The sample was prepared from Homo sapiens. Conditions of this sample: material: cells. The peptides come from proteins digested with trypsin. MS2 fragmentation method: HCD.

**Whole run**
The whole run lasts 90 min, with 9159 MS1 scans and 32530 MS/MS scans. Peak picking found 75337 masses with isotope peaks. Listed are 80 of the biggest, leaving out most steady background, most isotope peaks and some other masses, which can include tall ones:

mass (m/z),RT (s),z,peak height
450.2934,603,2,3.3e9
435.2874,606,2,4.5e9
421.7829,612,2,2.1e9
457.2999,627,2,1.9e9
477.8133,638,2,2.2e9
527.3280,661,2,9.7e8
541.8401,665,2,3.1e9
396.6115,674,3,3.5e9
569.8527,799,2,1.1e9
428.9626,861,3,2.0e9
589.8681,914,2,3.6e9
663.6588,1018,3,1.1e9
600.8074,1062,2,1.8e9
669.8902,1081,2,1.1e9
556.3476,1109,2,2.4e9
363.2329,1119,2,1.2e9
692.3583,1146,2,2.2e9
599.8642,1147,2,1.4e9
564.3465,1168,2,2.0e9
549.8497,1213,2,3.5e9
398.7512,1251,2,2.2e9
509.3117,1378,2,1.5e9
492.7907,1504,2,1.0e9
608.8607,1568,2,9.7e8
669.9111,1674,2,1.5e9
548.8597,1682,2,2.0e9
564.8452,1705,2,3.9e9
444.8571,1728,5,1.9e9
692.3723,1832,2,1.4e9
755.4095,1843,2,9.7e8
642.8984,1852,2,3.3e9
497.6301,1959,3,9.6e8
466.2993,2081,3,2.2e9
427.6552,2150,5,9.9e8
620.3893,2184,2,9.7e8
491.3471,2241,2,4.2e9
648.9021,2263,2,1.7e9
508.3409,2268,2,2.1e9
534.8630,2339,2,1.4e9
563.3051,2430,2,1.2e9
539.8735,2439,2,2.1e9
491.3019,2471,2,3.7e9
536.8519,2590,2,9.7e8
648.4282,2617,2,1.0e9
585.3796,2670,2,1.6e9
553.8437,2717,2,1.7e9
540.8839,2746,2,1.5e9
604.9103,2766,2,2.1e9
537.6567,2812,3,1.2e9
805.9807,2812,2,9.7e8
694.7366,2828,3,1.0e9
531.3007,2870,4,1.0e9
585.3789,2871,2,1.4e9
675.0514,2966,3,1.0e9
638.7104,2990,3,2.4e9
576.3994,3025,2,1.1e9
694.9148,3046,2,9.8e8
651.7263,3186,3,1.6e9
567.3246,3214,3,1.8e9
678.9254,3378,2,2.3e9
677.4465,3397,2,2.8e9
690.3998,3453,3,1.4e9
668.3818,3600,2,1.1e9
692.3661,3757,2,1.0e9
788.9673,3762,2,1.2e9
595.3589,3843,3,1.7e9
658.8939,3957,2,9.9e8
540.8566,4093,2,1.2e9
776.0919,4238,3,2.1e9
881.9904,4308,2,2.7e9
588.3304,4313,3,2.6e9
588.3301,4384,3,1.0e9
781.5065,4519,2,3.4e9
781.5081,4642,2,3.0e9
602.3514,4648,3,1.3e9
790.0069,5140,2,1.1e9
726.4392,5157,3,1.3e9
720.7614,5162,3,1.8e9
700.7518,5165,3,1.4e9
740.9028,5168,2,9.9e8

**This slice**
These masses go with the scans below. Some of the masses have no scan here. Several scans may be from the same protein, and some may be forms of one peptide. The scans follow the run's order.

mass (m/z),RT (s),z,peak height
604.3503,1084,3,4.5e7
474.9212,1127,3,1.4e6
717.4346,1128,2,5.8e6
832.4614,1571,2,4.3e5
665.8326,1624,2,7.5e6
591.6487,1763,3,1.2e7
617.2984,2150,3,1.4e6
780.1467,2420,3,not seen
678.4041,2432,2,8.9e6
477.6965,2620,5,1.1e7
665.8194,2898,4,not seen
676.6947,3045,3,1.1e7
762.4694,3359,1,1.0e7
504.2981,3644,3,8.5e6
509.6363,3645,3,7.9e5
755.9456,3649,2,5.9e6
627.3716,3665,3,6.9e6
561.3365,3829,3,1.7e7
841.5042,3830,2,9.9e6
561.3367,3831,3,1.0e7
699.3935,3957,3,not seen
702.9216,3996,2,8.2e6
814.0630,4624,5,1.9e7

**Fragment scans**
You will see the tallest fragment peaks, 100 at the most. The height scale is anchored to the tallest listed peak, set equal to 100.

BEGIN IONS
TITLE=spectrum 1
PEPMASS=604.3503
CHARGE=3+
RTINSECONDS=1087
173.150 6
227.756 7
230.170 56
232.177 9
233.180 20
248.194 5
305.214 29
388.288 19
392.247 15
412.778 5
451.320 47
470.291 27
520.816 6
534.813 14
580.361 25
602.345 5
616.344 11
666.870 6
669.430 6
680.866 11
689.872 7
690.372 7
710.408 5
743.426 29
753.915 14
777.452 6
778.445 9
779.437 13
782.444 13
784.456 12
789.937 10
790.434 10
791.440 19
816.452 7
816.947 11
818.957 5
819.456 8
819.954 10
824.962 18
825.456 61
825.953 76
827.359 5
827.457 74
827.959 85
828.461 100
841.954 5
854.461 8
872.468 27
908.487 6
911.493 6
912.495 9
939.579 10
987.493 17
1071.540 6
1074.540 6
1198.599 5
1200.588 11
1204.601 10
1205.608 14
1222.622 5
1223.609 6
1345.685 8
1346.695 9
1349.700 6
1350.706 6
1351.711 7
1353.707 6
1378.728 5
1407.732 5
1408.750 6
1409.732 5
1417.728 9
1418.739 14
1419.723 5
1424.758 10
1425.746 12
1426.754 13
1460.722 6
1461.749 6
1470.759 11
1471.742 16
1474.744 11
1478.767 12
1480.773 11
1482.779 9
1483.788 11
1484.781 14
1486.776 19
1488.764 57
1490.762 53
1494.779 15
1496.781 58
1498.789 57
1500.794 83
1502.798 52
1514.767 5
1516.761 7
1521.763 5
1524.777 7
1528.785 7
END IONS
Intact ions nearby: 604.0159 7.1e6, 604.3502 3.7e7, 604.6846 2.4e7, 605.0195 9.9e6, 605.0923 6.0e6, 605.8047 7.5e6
Identified fragments: 451.320 (y1 +K[+304.2071]), 580.361 (y2 +E), 743.426 (y3 +Y), 872.468 (y4 +E), 987.493 (y5 +D), 710.408 (y6(2+) +K[+304.2071]), 392.247 (b1 +[+304.2071]-S), 412.778 (b2(2+) +K[+304.2071]), 939.579 (b3 +D), 470.291 (b3(2+)), 534.813 (b4(2+) +E), 616.344 (b5(2+) +Y), 680.866 (b6(2+) +E), 854.461 (y4-H2O), 305.214 (tag ion)
Suggested sequence: [+304.2071]-SK[+304.2071]DEYEK[+304.2071] (high)
From: Serine/arginine-rich splicing factor 6 (SRSF6, Q13247)

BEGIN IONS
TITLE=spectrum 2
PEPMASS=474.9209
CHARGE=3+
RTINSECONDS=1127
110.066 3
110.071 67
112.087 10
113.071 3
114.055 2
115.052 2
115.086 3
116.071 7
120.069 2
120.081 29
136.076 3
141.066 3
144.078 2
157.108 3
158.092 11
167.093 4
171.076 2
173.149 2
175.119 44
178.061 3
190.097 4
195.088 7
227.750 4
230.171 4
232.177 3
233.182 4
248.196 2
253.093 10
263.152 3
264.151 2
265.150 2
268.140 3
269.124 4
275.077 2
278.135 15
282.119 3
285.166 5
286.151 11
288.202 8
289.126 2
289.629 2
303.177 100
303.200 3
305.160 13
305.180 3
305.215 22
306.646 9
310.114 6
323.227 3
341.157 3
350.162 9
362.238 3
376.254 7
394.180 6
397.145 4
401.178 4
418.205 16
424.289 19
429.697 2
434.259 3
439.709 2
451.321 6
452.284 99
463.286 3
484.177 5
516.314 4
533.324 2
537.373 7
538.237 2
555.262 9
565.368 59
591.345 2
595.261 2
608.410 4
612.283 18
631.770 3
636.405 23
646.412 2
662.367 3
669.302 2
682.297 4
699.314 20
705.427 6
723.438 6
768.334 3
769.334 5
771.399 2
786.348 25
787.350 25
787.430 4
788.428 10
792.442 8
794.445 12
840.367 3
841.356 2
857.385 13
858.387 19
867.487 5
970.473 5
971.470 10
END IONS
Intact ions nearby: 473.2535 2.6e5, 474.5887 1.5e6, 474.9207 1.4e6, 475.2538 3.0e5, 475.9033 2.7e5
Identified fragments: 175.119 (y1 +R), 303.177 (y2 +Q), 418.205 (y3 +D), 555.262 (y4 +H), 278.135 (y4(2+)), 612.283 (y5 +G), 306.646 (y5(2+)), 699.314 (y6 +S), 350.162 (y6(2+)), 786.348 (y7 +S), 857.385 (y8 +A), 970.473 (y9 +L), 452.284 (b1 +[+304.2071]-F), 565.368 (b2 +L), 636.405 (b3 +A), 723.438 (b4 +S), 867.487 (b6 +SG), 157.108 (y1-H2O), 158.092 (y1-NH3), 285.166 (y2-H2O), 286.151 (y2-NH3), 401.178 (y3-NH3), 538.237 (y4-NH3), 595.261 (y5-NH3), 682.297 (y6-NH3), 341.157 (y6-H2O(2+)), 768.334 (y7-H2O), 840.367 (y8-NH3), 705.427 (b4-H2O), 424.289 (a1), 537.373 (a2), 608.410 (a3), 167.093 (internal GH-CO), 195.088 (internal GH), 253.093 (internal HD), 282.119 (internal SGH), 310.114 (internal GHD), 397.145 (internal SGHD), 110.071 (H immonium), 112.087 (R-NH3 immonium), 120.081 (F immonium), 305.215 (tag ion), 769.334 (y7-H2O+i), 787.350 (y7+i), 858.387 (y8+i), 971.470 (y9+i)
Suggested sequence: [+304.2071]-FLASSGHDQR at M+1 (very high)
From: WD repeat-containing protein 55 (WDR55, Q9H6Y2)

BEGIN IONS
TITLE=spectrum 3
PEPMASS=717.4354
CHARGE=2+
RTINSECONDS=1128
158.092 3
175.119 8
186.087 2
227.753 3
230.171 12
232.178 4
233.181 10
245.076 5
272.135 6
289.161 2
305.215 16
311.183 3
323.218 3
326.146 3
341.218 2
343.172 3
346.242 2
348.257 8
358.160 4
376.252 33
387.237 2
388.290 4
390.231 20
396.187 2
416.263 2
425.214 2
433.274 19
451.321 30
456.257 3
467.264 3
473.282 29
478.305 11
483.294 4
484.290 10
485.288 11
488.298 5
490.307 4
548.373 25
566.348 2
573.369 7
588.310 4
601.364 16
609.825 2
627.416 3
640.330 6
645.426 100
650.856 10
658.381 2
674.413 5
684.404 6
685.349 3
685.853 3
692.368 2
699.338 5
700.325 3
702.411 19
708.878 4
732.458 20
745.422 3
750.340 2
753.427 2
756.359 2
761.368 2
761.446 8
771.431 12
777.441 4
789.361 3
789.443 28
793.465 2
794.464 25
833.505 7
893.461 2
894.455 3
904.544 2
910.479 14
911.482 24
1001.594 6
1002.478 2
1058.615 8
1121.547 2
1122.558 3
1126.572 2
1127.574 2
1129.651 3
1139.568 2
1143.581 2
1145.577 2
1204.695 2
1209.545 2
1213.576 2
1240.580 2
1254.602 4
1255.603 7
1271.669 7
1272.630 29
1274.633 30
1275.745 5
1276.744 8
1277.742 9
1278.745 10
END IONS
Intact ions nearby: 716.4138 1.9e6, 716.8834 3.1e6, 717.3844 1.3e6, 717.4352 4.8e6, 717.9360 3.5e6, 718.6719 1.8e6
Identified fragments: 451.321 (y1 +K[+304.2071]), 548.373 (y2 +P), 645.426 (y3 +P), 732.458 (y4 +S), 833.505 (y5 +T), 904.544 (y6 +A), 1001.594 (y7 +P), 1058.615 (y8 +G), 376.252 (b1 +[+304.2071]-A), 433.274 (b2 +G), 601.364 (b4 +PA), 702.411 (b5 +T), 789.443 (b6 +S), 627.416 (y3-H2O), 684.404 (b5-H2O), 771.431 (b6-H2O), 348.257 (a1), 573.369 (a4), 674.413 (a5), 761.446 (a6), 305.215 (tag ion)
Suggested sequence: [+304.2071]-AGPATSPPK[+304.2071] (very high)
From: Nucleolar pre-ribosomal-associated protein 1 (URB1, O60287)

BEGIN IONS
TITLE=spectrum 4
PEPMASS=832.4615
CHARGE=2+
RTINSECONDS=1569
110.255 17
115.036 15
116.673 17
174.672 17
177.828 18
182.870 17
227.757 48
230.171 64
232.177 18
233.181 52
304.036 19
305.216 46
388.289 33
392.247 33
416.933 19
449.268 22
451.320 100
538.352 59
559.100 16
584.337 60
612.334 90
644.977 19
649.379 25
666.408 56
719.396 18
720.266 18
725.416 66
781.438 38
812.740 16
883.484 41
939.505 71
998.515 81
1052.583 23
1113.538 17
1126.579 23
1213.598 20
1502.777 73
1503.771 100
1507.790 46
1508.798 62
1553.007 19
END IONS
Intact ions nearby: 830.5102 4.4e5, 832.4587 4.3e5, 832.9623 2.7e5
Identified fragments: 451.320 (y1 +K[+304.2071]), 538.352 (y2 +S), 666.408 (y3 +Q), 781.438 (y4 +D), 939.505 (y6 +GT), 1052.583 (y7 +L), 392.247 (b1 +[+304.2071]-S), 449.268 (b2 +G), 612.334 (b3 +Y), 725.416 (b4 +L), 883.484 (b6 +GT), 998.515 (b7 +D), 1126.579 (b8 +Q), 1213.598 (b9 +S), 649.379 (y3-NH3), 584.337 (a3), 305.216 (tag ion)
Suggested sequence: [+304.2071]-SGYLGTDQSK[+304.2071] (very high)
From: S-formylglutathione hydrolase (ESD, P10768)

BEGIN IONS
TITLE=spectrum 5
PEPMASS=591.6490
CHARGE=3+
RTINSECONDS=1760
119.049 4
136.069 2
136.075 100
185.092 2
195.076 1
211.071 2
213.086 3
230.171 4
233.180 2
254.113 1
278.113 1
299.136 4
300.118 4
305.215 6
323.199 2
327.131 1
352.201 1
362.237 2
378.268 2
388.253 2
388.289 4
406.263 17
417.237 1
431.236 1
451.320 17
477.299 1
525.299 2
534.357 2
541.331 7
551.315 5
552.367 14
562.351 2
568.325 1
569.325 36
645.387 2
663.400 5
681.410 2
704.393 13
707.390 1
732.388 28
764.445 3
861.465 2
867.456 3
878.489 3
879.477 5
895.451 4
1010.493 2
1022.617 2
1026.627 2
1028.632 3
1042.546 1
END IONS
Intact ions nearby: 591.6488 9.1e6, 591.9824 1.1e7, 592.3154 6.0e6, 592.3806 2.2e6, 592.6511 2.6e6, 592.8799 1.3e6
Identified fragments: 451.320 (y1 +K[+304.2071]), 552.367 (y2 +T), 681.410 (y3 +E), 764.445 (y4 +T[-18.0106]), 878.489 (y5 +N), 406.263 (b1 +[+304.2071]-T), 569.325 (b2 +Y), 732.388 (b3 +Y), 895.451 (b4 +Y), 534.357 (y2-H2O), 663.400 (y3-H2O), 861.465 (y5-NH3), 431.236 (y5-NH3(2+)), 551.315 (b2-H2O), 378.268 (a1), 541.331 (a2), 704.393 (a3), 867.456 (a4), 185.092 (internal T[-18.0106]E-CO), 195.076 (internal T[-18.0106]E-H2O), 213.086 (internal T[-18.0106]E), 278.113 (internal YN), 327.131 (internal YY), 136.075 (Y immonium), 305.215 (tag ion)
Suggested sequence: [+304.2071]-TYYYNT[-18.0106]ETK[+304.2071] (low) or [+304.2071]-TYYYNTE[-18.0106]TK[+304.2071] (very low)
Localization is not certain.
From: Pre-mRNA-processing factor 40 homolog A (PRPF40A, O75400)

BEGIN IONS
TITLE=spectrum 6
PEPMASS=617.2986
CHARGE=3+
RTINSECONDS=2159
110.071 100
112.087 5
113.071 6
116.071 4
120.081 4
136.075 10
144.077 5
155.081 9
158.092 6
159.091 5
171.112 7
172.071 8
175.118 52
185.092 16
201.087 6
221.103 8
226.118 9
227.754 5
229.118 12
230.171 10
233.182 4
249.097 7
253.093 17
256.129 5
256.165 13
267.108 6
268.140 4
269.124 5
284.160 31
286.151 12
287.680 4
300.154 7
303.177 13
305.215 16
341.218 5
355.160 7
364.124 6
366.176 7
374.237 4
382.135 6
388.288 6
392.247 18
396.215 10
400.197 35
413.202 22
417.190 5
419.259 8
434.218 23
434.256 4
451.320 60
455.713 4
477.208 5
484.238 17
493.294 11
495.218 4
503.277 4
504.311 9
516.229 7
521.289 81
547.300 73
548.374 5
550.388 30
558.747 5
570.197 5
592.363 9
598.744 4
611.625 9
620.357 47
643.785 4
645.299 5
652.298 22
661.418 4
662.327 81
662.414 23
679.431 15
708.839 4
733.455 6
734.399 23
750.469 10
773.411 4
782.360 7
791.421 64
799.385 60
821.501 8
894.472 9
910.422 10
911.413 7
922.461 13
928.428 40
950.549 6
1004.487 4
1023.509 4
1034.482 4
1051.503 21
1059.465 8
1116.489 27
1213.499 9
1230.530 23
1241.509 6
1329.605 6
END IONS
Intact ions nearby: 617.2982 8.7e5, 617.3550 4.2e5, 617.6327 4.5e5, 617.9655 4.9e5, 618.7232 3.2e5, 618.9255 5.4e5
Identified fragments: 175.118 (y1 +R), 303.177 (y2 +Q), 434.218 (y3 +M), 547.300 (y4 +L), 662.327 (y5 +D), 799.385 (y6 +H), 400.197 (y6(2+)), 928.428 (y7 +E), 1059.465 (y8 +M), 1116.489 (y9 +G), 558.747 (y9(2+)), 1230.530 (y10 +N), 1329.605 (y11 +V), 392.247 (b1 +[+304.2071]-S), 521.289 (b2 +E), 620.357 (b3 +V), 734.399 (b4 +N), 791.421 (b5 +G), 922.461 (b6 +M), 1051.503 (b7 +E), 652.298 (b9(2+) +HD), 708.839 (b10(2+) +L), 158.092 (y1-NH3), 286.151 (y2-NH3), 417.190 (y3-NH3), 645.299 (y5-NH3), 782.360 (y6-NH3), 910.422 (y7-H2O), 455.713 (y7-H2O(2+)), 1213.499 (y10-NH3), 503.277 (b2-H2O), 773.411 (b5-H2O), 1034.482 (b7-NH3), 643.785 (b9-NH3(2+)), 493.294 (a2), 592.363 (a3), 894.472 (a6), 1023.509 (a7), 611.625 (parent-NH3(3+)), 144.077 (internal NG-CO), 172.071 (internal NG), 229.118 (internal EV), 249.097 (internal EH-H2O), 253.093 (internal HD), 267.108 (internal EH), 364.124 (internal EHD-H2O), 366.176 (internal HDL), 382.135 (internal EHD), 495.218 (internal EHDL), 110.071 (H immonium), 112.087 (R-NH3 immonium), 305.215 (tag ion)
Suggested sequence: [+304.2071]-SEVNGMEHDLMQR (very high)
From: TGF-beta-activated kinase 1 and MAP3K7-binding protein 3 (TAB3, Q8N5C8)

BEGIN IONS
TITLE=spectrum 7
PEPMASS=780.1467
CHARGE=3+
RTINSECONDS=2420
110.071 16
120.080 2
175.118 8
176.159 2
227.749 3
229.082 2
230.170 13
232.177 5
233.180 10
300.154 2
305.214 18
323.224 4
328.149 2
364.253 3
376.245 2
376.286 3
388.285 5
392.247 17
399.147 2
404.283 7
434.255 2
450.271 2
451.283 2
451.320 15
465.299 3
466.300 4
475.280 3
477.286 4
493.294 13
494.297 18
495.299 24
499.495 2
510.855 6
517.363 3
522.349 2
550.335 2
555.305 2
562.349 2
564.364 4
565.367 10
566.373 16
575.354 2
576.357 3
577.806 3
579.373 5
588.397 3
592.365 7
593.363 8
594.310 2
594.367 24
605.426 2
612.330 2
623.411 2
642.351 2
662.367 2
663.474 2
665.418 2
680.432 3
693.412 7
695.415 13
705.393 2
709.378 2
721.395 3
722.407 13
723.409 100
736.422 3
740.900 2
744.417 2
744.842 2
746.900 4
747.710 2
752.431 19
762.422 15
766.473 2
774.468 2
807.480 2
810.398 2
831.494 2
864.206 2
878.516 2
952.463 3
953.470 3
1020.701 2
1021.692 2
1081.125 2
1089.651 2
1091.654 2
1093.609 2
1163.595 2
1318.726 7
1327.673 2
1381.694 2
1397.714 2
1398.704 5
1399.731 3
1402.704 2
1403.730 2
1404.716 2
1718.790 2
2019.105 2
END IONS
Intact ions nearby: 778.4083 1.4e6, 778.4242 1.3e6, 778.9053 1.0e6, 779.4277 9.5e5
Identified fragments: 451.320 (y1 +K[+304.2071]), 579.373 (y2 +Q), 807.480 (y4 +EV), 878.516 (y5 +A), 1093.609 (y7 +NT), 1318.726 (y9 +PQ), 404.283 (b1 +[+304.2071]-V), 517.363 (b2 +L), 588.397 (b3 +A), 1020.701 (b4 +K[+304.2071]), 510.855 (b4(2+)), 623.411 (b6(2+) +PQ), 680.432 (b7(2+) +N), 766.473 (b9(2+) +TA), 562.349 (y2-NH3), 376.286 (a1), 774.468 (parent-NH3(3+)), 305.214 (tag ion)
Suggested sequence: [+304.2071]-VLAK[+304.2071]PQNTAEVQK[+304.2071] (high)
From: Poliovirus receptor (PVR, P15151)

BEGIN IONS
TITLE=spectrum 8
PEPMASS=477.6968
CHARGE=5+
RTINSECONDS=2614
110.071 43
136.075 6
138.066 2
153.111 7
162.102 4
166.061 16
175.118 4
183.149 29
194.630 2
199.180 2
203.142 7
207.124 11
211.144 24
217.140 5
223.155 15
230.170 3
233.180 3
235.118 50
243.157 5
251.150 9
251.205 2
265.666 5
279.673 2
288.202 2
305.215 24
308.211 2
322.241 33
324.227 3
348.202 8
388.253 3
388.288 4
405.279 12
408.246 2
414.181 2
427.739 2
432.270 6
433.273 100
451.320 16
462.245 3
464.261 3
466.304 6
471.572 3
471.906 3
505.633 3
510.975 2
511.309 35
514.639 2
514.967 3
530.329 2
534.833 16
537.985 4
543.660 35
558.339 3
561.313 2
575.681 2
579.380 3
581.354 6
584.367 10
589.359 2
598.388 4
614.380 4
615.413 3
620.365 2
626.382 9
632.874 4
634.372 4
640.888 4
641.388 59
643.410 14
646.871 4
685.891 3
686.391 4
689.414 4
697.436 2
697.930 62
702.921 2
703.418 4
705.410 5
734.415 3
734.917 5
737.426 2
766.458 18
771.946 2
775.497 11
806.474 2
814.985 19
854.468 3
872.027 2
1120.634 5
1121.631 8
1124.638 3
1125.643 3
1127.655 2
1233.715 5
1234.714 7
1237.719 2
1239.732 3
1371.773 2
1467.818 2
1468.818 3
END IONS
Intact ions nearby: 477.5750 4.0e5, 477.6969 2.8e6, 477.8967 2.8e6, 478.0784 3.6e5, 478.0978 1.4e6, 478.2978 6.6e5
Identified fragments: 451.320 (y1 +K[+304.2071]), 579.380 (y2 +Q), 775.497 (y4 +PV), 388.253 (y4(2+)), 466.304 (y5(2+) +R), 534.833 (y6(2+) +H), 584.367 (y7(2+) +V), 641.388 (y8(2+) +N), 697.930 (y9(2+) +I), 766.458 (y10(2+) +H), 511.309 (y10(3+)), 814.985 (y11(2+) +P), 543.660 (y11(3+)), 581.354 (y12(3+) +L), 433.273 (b1 +[+304.2071]-Q), 530.329 (b2 +P), 643.410 (b3 +L), 632.874 (y8-NH3(2+)), 689.414 (y9-NH3(2+)), 806.474 (y11-NH3(2+)), 626.382 (b3-NH3), 405.279 (a1), 615.413 (a3), 183.149 (internal PL-CO), 207.124 (internal PH-CO), 211.144 (internal PL), 223.155 (internal HI-CO), 235.118 (internal PH), 251.150 (internal HI), 324.227 (internal PLL), 348.202 (internal LPH), 462.245 (internal PHIN), 464.261 (internal HINV), 558.339 (internal PLLPH), 561.313 (internal PHINV), 110.071 (H immonium), 305.215 (tag ion)
Suggested sequence: [+304.2071]-QPLLPHINVHRPVQK[+304.2071] (very high)
From: FHF complex subunit HOOK interacting protein 2A (FHIP2A, Q5W0V3)

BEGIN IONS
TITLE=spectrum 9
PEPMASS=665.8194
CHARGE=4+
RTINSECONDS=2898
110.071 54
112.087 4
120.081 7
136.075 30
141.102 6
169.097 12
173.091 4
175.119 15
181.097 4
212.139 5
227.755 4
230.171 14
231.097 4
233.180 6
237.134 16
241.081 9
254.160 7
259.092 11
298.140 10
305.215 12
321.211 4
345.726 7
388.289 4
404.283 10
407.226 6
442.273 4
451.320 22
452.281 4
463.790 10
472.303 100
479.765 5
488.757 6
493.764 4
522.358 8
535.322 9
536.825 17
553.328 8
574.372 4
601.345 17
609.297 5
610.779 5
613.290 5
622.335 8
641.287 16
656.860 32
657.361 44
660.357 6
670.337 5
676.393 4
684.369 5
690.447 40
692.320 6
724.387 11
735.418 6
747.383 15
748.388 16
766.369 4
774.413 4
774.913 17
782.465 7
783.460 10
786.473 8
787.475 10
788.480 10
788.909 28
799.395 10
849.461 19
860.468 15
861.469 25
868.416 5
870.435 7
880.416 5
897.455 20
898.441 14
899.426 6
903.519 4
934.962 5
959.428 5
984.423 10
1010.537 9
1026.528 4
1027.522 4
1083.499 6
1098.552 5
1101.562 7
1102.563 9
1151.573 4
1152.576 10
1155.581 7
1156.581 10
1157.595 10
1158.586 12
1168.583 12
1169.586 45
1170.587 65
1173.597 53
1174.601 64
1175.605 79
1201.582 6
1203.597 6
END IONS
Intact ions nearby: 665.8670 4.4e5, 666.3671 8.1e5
Identified fragments: 175.119 (y1 +R), 692.320 (y5), 984.423 (y7 +YE), 1083.499 (y8 +V), 610.779 (y9(2+) +H), 766.369 (y12(2+) +PTI), 452.281 (b1 +[+304.2071]-F), 553.328 (b2 +T), 684.369 (b3 +M), 799.395 (b4 +D), 959.428 (b5 +C[+57.0215]), 535.322 (b2-H2O), 110.071 (H immonium), 112.087 (R-NH3 immonium), 120.081 (F immonium), 136.075 (Y immonium), 305.215 (tag ion)
Suggested sequence: [+304.2071]-FTMDC[+57.0215]VAPTIHVYEHHENR (high)
From: ER membrane protein complex subunit 8 (EMC8, O43402)

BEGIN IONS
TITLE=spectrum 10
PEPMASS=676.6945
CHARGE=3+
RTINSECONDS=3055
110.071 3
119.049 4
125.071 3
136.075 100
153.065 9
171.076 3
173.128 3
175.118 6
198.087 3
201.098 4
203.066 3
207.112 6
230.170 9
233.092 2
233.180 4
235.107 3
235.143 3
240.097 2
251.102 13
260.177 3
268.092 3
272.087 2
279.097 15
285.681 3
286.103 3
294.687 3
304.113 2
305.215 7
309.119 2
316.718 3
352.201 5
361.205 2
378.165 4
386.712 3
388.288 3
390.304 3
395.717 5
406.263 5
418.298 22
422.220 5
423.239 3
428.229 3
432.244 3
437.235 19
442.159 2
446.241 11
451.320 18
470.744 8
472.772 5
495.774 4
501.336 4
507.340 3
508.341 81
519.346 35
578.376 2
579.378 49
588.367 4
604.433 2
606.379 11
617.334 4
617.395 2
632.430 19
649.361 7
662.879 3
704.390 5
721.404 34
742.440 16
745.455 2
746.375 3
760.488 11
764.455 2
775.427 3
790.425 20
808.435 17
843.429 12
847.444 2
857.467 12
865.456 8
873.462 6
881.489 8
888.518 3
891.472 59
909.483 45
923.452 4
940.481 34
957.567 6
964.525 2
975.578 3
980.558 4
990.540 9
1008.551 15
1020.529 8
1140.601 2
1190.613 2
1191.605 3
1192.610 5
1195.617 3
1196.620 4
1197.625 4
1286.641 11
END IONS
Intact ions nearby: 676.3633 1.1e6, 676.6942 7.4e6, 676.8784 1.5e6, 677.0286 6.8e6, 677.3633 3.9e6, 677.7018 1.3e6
Identified fragments: 451.320 (y1 +K[+304.2071]), 508.341 (y2 +G), 579.378 (y3 +A), 742.440 (y4 +Y), 857.467 (y5 +D), 1020.529 (y6 +Y), 418.298 (b1 +[+304.2071]-L), 519.346 (b2 +T), 606.379 (b3 +S), 721.404 (b4 +D), 808.435 (b5 +S), 909.483 (b6 +T), 1008.551 (b7 +V), 1286.641 (b9 +YD), 501.336 (b2-H2O), 588.367 (b3-H2O), 790.425 (b5-H2O), 891.472 (b6-H2O), 990.540 (b7-H2O), 390.304 (a1), 578.376 (a3), 881.489 (a6), 980.558 (a7), 203.066 (internal SD), 207.112 (internal YA-CO), 235.107 (internal YA), 251.102 (internal YD-CO), 279.097 (internal YD), 286.103 (internal TSD-H2O), 304.113 (internal TSD), 378.165 (internal VYD), 442.159 (internal YDY), 136.075 (Y immonium), 305.215 (tag ion)
Suggested sequence: [+304.2071]-LTSDSTVYDYAGK[+304.2071] (very high)
From: Cytochrome c oxidase subunit 7A2-like, mitochondrial (COX7A2L, O14548)
Looks chimeric with: [+304.2071]-TLLQQSLPPESQQVR, charge 3, m/z 676.72; its peaks: 175.118 (y1), 617.334 (y5), 632.430 (b3), 746.375 (y6), 760.488 (b4), 843.429 (y7), 940.481 (y8), 975.578 (b6), 1140.601 (y10)

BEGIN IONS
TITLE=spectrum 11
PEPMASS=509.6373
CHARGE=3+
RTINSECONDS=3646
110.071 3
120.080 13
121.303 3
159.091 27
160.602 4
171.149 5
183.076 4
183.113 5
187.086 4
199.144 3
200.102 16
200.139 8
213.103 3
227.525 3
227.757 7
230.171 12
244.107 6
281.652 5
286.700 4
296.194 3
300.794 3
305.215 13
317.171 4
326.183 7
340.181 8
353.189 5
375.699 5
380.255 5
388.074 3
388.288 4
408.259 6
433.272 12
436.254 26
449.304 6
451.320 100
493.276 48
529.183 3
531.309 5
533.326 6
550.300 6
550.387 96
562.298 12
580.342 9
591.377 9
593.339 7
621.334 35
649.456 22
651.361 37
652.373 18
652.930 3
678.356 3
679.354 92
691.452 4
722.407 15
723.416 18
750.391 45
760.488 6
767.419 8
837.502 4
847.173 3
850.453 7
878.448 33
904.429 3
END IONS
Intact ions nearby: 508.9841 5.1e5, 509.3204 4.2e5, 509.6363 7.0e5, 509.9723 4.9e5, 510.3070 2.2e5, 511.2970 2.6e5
Identified fragments: 451.320 (y1 +K[+304.2071]), 550.387 (y2 +V), 649.456 (y3 +V), 436.254 (b1 +[+304.2071]-M), 493.276 (b2 +G), 679.354 (b3 +W), 750.391 (b4 +A), 878.448 (b5 +Q), 760.488 (y4-NH3), 408.259 (a1), 651.361 (a3), 850.453 (a5), 171.149 (internal VV-CO), 199.144 (internal VV), 200.102 (internal AQ), 244.107 (internal GW), 159.091 (W immonium), 305.215 (tag ion)
Suggested sequence: [+304.2071]-MGWAQVVK[+304.2071] (very high)
From: Zinc finger CCHC domain-containing protein 3 (ZCCHC3, Q9NUD5)

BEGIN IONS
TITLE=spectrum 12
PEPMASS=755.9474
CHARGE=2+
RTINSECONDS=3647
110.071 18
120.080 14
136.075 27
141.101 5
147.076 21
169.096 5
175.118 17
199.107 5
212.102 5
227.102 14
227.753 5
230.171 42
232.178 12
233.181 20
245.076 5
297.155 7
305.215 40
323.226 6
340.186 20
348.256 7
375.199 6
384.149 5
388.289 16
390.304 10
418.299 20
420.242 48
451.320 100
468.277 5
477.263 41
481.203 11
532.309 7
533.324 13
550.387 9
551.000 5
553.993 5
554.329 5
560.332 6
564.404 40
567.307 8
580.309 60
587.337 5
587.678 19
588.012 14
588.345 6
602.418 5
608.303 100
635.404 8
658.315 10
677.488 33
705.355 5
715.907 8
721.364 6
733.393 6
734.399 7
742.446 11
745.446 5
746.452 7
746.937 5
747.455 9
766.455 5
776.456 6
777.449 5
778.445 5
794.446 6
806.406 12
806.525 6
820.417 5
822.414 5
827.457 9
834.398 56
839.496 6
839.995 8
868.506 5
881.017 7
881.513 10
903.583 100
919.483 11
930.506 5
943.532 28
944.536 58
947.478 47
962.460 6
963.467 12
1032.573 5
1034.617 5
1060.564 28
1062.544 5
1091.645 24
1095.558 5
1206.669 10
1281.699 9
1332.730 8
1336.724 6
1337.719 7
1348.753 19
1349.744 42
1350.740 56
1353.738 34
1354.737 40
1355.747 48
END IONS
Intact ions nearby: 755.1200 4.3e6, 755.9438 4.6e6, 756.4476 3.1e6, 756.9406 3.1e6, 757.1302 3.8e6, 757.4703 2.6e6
Identified fragments: 451.320 (y1 +K[+304.2071]), 564.404 (y2 +L), 677.488 (y3 +L), 806.525 (y4 +E), 903.583 (y5 +P), 1034.617 (y6 +M), 1091.645 (y7 +G), 420.242 (b1 +[+304.2071]-D), 477.263 (b2 +G), 608.303 (b3 +M), 705.355 (b4 +P), 834.398 (b5 +E), 947.478 (b6 +L), 1060.564 (b7 +L), 580.309 (a3), 806.406 (a5), 919.483 (a6), 1032.573 (a7), 746.937 (parent-H2O(2+)), 340.186 (internal PEL), 305.215 (tag ion)
Suggested sequence: [+304.2071]-DGMPELLK[+304.2071] (high)
From: Aprataxin (APTX, Q7Z2E3)

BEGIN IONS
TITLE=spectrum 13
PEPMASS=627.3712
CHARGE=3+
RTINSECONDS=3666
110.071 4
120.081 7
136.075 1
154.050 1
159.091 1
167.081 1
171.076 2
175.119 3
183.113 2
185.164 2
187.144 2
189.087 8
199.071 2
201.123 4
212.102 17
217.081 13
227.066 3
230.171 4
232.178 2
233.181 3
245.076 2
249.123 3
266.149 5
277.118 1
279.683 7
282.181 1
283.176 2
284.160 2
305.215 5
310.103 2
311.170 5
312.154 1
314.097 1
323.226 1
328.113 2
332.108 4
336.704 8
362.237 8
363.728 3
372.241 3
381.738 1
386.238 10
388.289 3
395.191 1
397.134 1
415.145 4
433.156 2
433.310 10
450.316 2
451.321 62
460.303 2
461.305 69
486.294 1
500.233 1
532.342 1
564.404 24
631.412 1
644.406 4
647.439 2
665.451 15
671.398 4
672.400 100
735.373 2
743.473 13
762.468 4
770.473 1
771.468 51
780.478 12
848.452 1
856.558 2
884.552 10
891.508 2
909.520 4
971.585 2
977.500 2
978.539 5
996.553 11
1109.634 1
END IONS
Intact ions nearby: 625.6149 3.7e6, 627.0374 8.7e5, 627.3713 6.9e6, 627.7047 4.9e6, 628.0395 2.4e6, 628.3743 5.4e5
Identified fragments: 451.321 (y1 +K[+304.2071]), 564.404 (y2 +L), 665.451 (y3 +T), 780.478 (y4 +D), 909.520 (y5 +E), 996.553 (y6 +S), 1109.634 (y7 +I), 362.237 (b1 +[+304.2071]-G), 461.305 (b2 +V), 672.400 (b4 +PN), 771.468 (b5 +V), 884.552 (b6 +I), 971.585 (b7 +S), 647.439 (y3-H2O), 762.468 (y4-H2O), 381.738 (y4-H2O(2+)), 891.508 (y5-H2O), 978.539 (y6-H2O), 433.310 (a2), 644.406 (a4), 743.473 (a5), 856.558 (a6), 183.113 (internal IS-H2O), 189.087 (internal SE-CO), 199.071 (internal SE-H2O), 201.123 (internal IS), 212.102 (internal PN), 217.081 (internal SE), 227.066 (internal ED-H2O), 245.076 (internal ED), 311.170 (internal VPN), 314.097 (internal SED-H2O), 332.108 (internal SED), 433.156 (internal SEDT), 305.215 (tag ion)
Suggested sequence: [+304.2071]-GVPNVISEDTLK[+304.2071] (very high)
From: FHF complex subunit HOOK interacting protein 2A (FHIP2A, Q5W0V3)

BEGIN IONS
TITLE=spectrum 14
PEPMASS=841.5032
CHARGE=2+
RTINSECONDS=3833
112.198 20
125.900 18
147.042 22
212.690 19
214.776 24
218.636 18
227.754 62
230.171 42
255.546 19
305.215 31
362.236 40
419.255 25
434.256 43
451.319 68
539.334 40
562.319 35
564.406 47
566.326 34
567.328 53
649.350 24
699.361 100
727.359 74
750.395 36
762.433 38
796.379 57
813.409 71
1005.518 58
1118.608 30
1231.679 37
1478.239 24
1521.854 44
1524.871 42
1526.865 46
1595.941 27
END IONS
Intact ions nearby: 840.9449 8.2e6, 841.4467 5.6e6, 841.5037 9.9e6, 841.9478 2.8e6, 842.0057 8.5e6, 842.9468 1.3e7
Identified fragments: 451.319 (y1 +K[+304.2071]), 564.406 (y2 +I), 434.256 (b1 +[+304.2071]-E), 562.319 (b2 +Q), 649.350 (b3 +S), 762.433 (b4 +L), 1005.518 (b6 +EN), 1118.608 (b7 +L), 1231.679 (b8 +I), 305.215 (tag ion)
Suggested sequence: [+304.2071]-EQSLENLIK[+304.2071] (very high)
From: Diphthine methyl ester synthase (DPH5, Q9H2P9)

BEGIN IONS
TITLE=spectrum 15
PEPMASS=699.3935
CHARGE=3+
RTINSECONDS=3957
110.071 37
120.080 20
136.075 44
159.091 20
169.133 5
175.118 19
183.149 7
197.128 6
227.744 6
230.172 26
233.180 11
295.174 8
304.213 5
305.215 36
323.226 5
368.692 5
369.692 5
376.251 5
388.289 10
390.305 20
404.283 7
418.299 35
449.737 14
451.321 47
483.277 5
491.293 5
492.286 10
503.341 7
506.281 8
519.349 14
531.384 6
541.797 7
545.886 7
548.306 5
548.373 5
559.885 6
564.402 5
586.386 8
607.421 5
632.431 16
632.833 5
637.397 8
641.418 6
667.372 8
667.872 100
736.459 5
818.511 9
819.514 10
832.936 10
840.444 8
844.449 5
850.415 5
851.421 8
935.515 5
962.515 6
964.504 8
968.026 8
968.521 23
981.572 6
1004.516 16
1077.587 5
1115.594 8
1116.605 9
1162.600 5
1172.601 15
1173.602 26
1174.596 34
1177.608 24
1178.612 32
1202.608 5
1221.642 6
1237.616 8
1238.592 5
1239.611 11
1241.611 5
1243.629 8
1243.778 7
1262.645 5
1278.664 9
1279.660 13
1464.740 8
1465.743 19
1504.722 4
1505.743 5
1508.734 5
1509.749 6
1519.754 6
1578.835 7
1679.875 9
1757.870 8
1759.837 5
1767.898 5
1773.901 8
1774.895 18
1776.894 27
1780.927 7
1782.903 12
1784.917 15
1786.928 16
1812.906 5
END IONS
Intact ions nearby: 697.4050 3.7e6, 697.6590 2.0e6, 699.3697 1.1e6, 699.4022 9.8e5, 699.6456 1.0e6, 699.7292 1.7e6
Identified fragments: 451.321 (y1 +K[+304.2071]), 607.421 (y2 +R), 304.213 (y2(2+)), 736.459 (y3 +E), 1115.594 (y6 +YSE), 1278.664 (y7 +Y), 1464.740 (y8 +W), 418.299 (b1 +[+304.2071]-L), 519.349 (b2 +T), 632.431 (b3 +L), 818.511 (b4 +W), 981.572 (b5 +Y), 935.515 (y5-NH3), 390.305 (a1), 136.075 (Y immonium), 159.091 (W immonium), 305.215 (tag ion), 1116.605 (y6+i), 1279.660 (y7+i)
Suggested sequence: [+304.2071]-LTLWYYSEERK[+304.2071] (very high)
From: Extended synaptotagmin-1 (ESYT1, Q9BSJ8)

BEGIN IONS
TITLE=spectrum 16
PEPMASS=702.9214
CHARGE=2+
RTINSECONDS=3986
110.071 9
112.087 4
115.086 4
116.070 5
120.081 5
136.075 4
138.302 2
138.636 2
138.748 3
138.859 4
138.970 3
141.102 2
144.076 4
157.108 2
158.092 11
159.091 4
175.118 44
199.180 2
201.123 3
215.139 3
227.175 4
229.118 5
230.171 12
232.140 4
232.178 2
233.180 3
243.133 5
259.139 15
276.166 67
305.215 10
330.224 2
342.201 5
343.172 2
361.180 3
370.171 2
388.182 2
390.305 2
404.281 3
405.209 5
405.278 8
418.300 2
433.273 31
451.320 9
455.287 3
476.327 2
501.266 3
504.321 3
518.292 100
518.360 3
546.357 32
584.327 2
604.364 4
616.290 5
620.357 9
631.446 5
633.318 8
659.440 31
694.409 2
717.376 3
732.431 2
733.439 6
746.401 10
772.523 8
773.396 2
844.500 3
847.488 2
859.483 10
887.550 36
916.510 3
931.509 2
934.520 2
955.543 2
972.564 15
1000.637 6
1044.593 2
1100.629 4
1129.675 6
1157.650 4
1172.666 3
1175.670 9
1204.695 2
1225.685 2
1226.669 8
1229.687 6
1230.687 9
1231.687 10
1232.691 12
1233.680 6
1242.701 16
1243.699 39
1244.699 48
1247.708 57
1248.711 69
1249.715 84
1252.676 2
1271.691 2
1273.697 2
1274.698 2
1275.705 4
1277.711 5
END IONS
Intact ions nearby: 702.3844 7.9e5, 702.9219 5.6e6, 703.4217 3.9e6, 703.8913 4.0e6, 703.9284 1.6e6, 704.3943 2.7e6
Identified fragments: 175.118 (y1 +R), 276.166 (y2 +T), 405.209 (y3 +E), 518.292 (y4 +L), 633.318 (y5 +D), 746.401 (y6 +I), 859.483 (y7 +I), 972.564 (y8 +L), 433.273 (b1 +[+304.2071]-Q), 546.357 (b2 +L), 659.440 (b3 +I), 772.523 (b4 +I), 887.550 (b5 +D), 1000.637 (b6 +L), 1129.675 (b7 +E), 157.108 (y1-H2O), 158.092 (y1-NH3), 259.139 (y2-NH3), 388.182 (y3-NH3), 501.266 (y4-NH3), 616.290 (y5-NH3), 955.543 (y8-NH3), 405.278 (a1), 518.360 (a2), 631.446 (a3), 694.409 (parent-NH3(2+)), 199.180 (internal LI-CO), 201.123 (internal ID-CO), 215.139 (internal LE-CO), 227.175 (internal LI), 229.118 (internal ID), 243.133 (internal LE), 342.201 (internal IID), 455.287 (internal LIID), 112.087 (R-NH3 immonium), 305.215 (tag ion)
Suggested sequence: [+304.2071]-QLIIDLETR (very high)
From: Caspase-9 (CASP9, P55211)

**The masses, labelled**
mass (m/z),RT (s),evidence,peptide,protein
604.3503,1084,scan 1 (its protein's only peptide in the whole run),[+304.2071]-SK[+304.2071]DEYEK[+304.2071],SRSF6 (rests on one peptide)
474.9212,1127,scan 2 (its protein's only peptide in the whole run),[+304.2071]-FLASSGHDQR at M+1,WDR55 (rests on one peptide)
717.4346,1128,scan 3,[+304.2071]-AGPATSPPK[+304.2071],URB1
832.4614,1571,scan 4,[+304.2071]-SGYLGTDQSK[+304.2071],ESD
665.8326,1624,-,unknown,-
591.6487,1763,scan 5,[+304.2071]-TYYYNT[-18.0106]ETK[+304.2071] (site uncertain),PRPF40A
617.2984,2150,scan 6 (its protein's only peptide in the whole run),[+304.2071]-SEVNGMEHDLMQR,TAB3 (rests on one peptide)
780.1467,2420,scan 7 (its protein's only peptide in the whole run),[+304.2071]-VLAK[+304.2071]PQNTAEVQK[+304.2071],PVR (rests on one peptide)
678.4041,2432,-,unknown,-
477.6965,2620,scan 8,[+304.2071]-QPLLPHINVHRPVQK[+304.2071],FHIP2A
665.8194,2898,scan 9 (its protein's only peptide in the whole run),[+304.2071]-FTMDC[+57.0215]VAPTIHVYEHHENR,EMC8 (rests on one peptide)
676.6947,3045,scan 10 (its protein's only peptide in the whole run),[+304.2071]-LTSDSTVYDYAGK[+304.2071],COX7A2L (rests on one peptide)
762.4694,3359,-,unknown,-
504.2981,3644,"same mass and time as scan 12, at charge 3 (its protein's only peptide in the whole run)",[+304.2071]-DGMPELLK[+304.2071],APTX (rests on one peptide)
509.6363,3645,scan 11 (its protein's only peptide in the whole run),[+304.2071]-MGWAQVVK[+304.2071],ZCCHC3 (rests on one peptide)
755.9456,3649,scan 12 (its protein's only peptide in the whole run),[+304.2071]-DGMPELLK[+304.2071],APTX (rests on one peptide)
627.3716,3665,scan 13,[+304.2071]-GVPNVISEDTLK[+304.2071],FHIP2A
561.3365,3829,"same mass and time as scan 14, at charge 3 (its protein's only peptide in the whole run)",[+304.2071]-EQSLENLIK[+304.2071],DPH5 (rests on one peptide)
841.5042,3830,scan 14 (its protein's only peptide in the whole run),[+304.2071]-EQSLENLIK[+304.2071],DPH5 (rests on one peptide)
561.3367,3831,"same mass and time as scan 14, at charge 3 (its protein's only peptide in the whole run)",[+304.2071]-EQSLENLIK[+304.2071],DPH5 (rests on one peptide)
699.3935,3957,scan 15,[+304.2071]-LTLWYYSEERK[+304.2071],ESYT1
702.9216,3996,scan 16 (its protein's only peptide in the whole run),[+304.2071]-QLIIDLETR,CASP9 (rests on one peptide)
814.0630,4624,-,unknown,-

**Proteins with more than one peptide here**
- Scans 8 and 13: 2 peptides of FHF complex subunit HOOK interacting protein 2A (FHIP2A, Q5W0V3). These scans cover residues 120-134 and 184-195 of its 765 residues.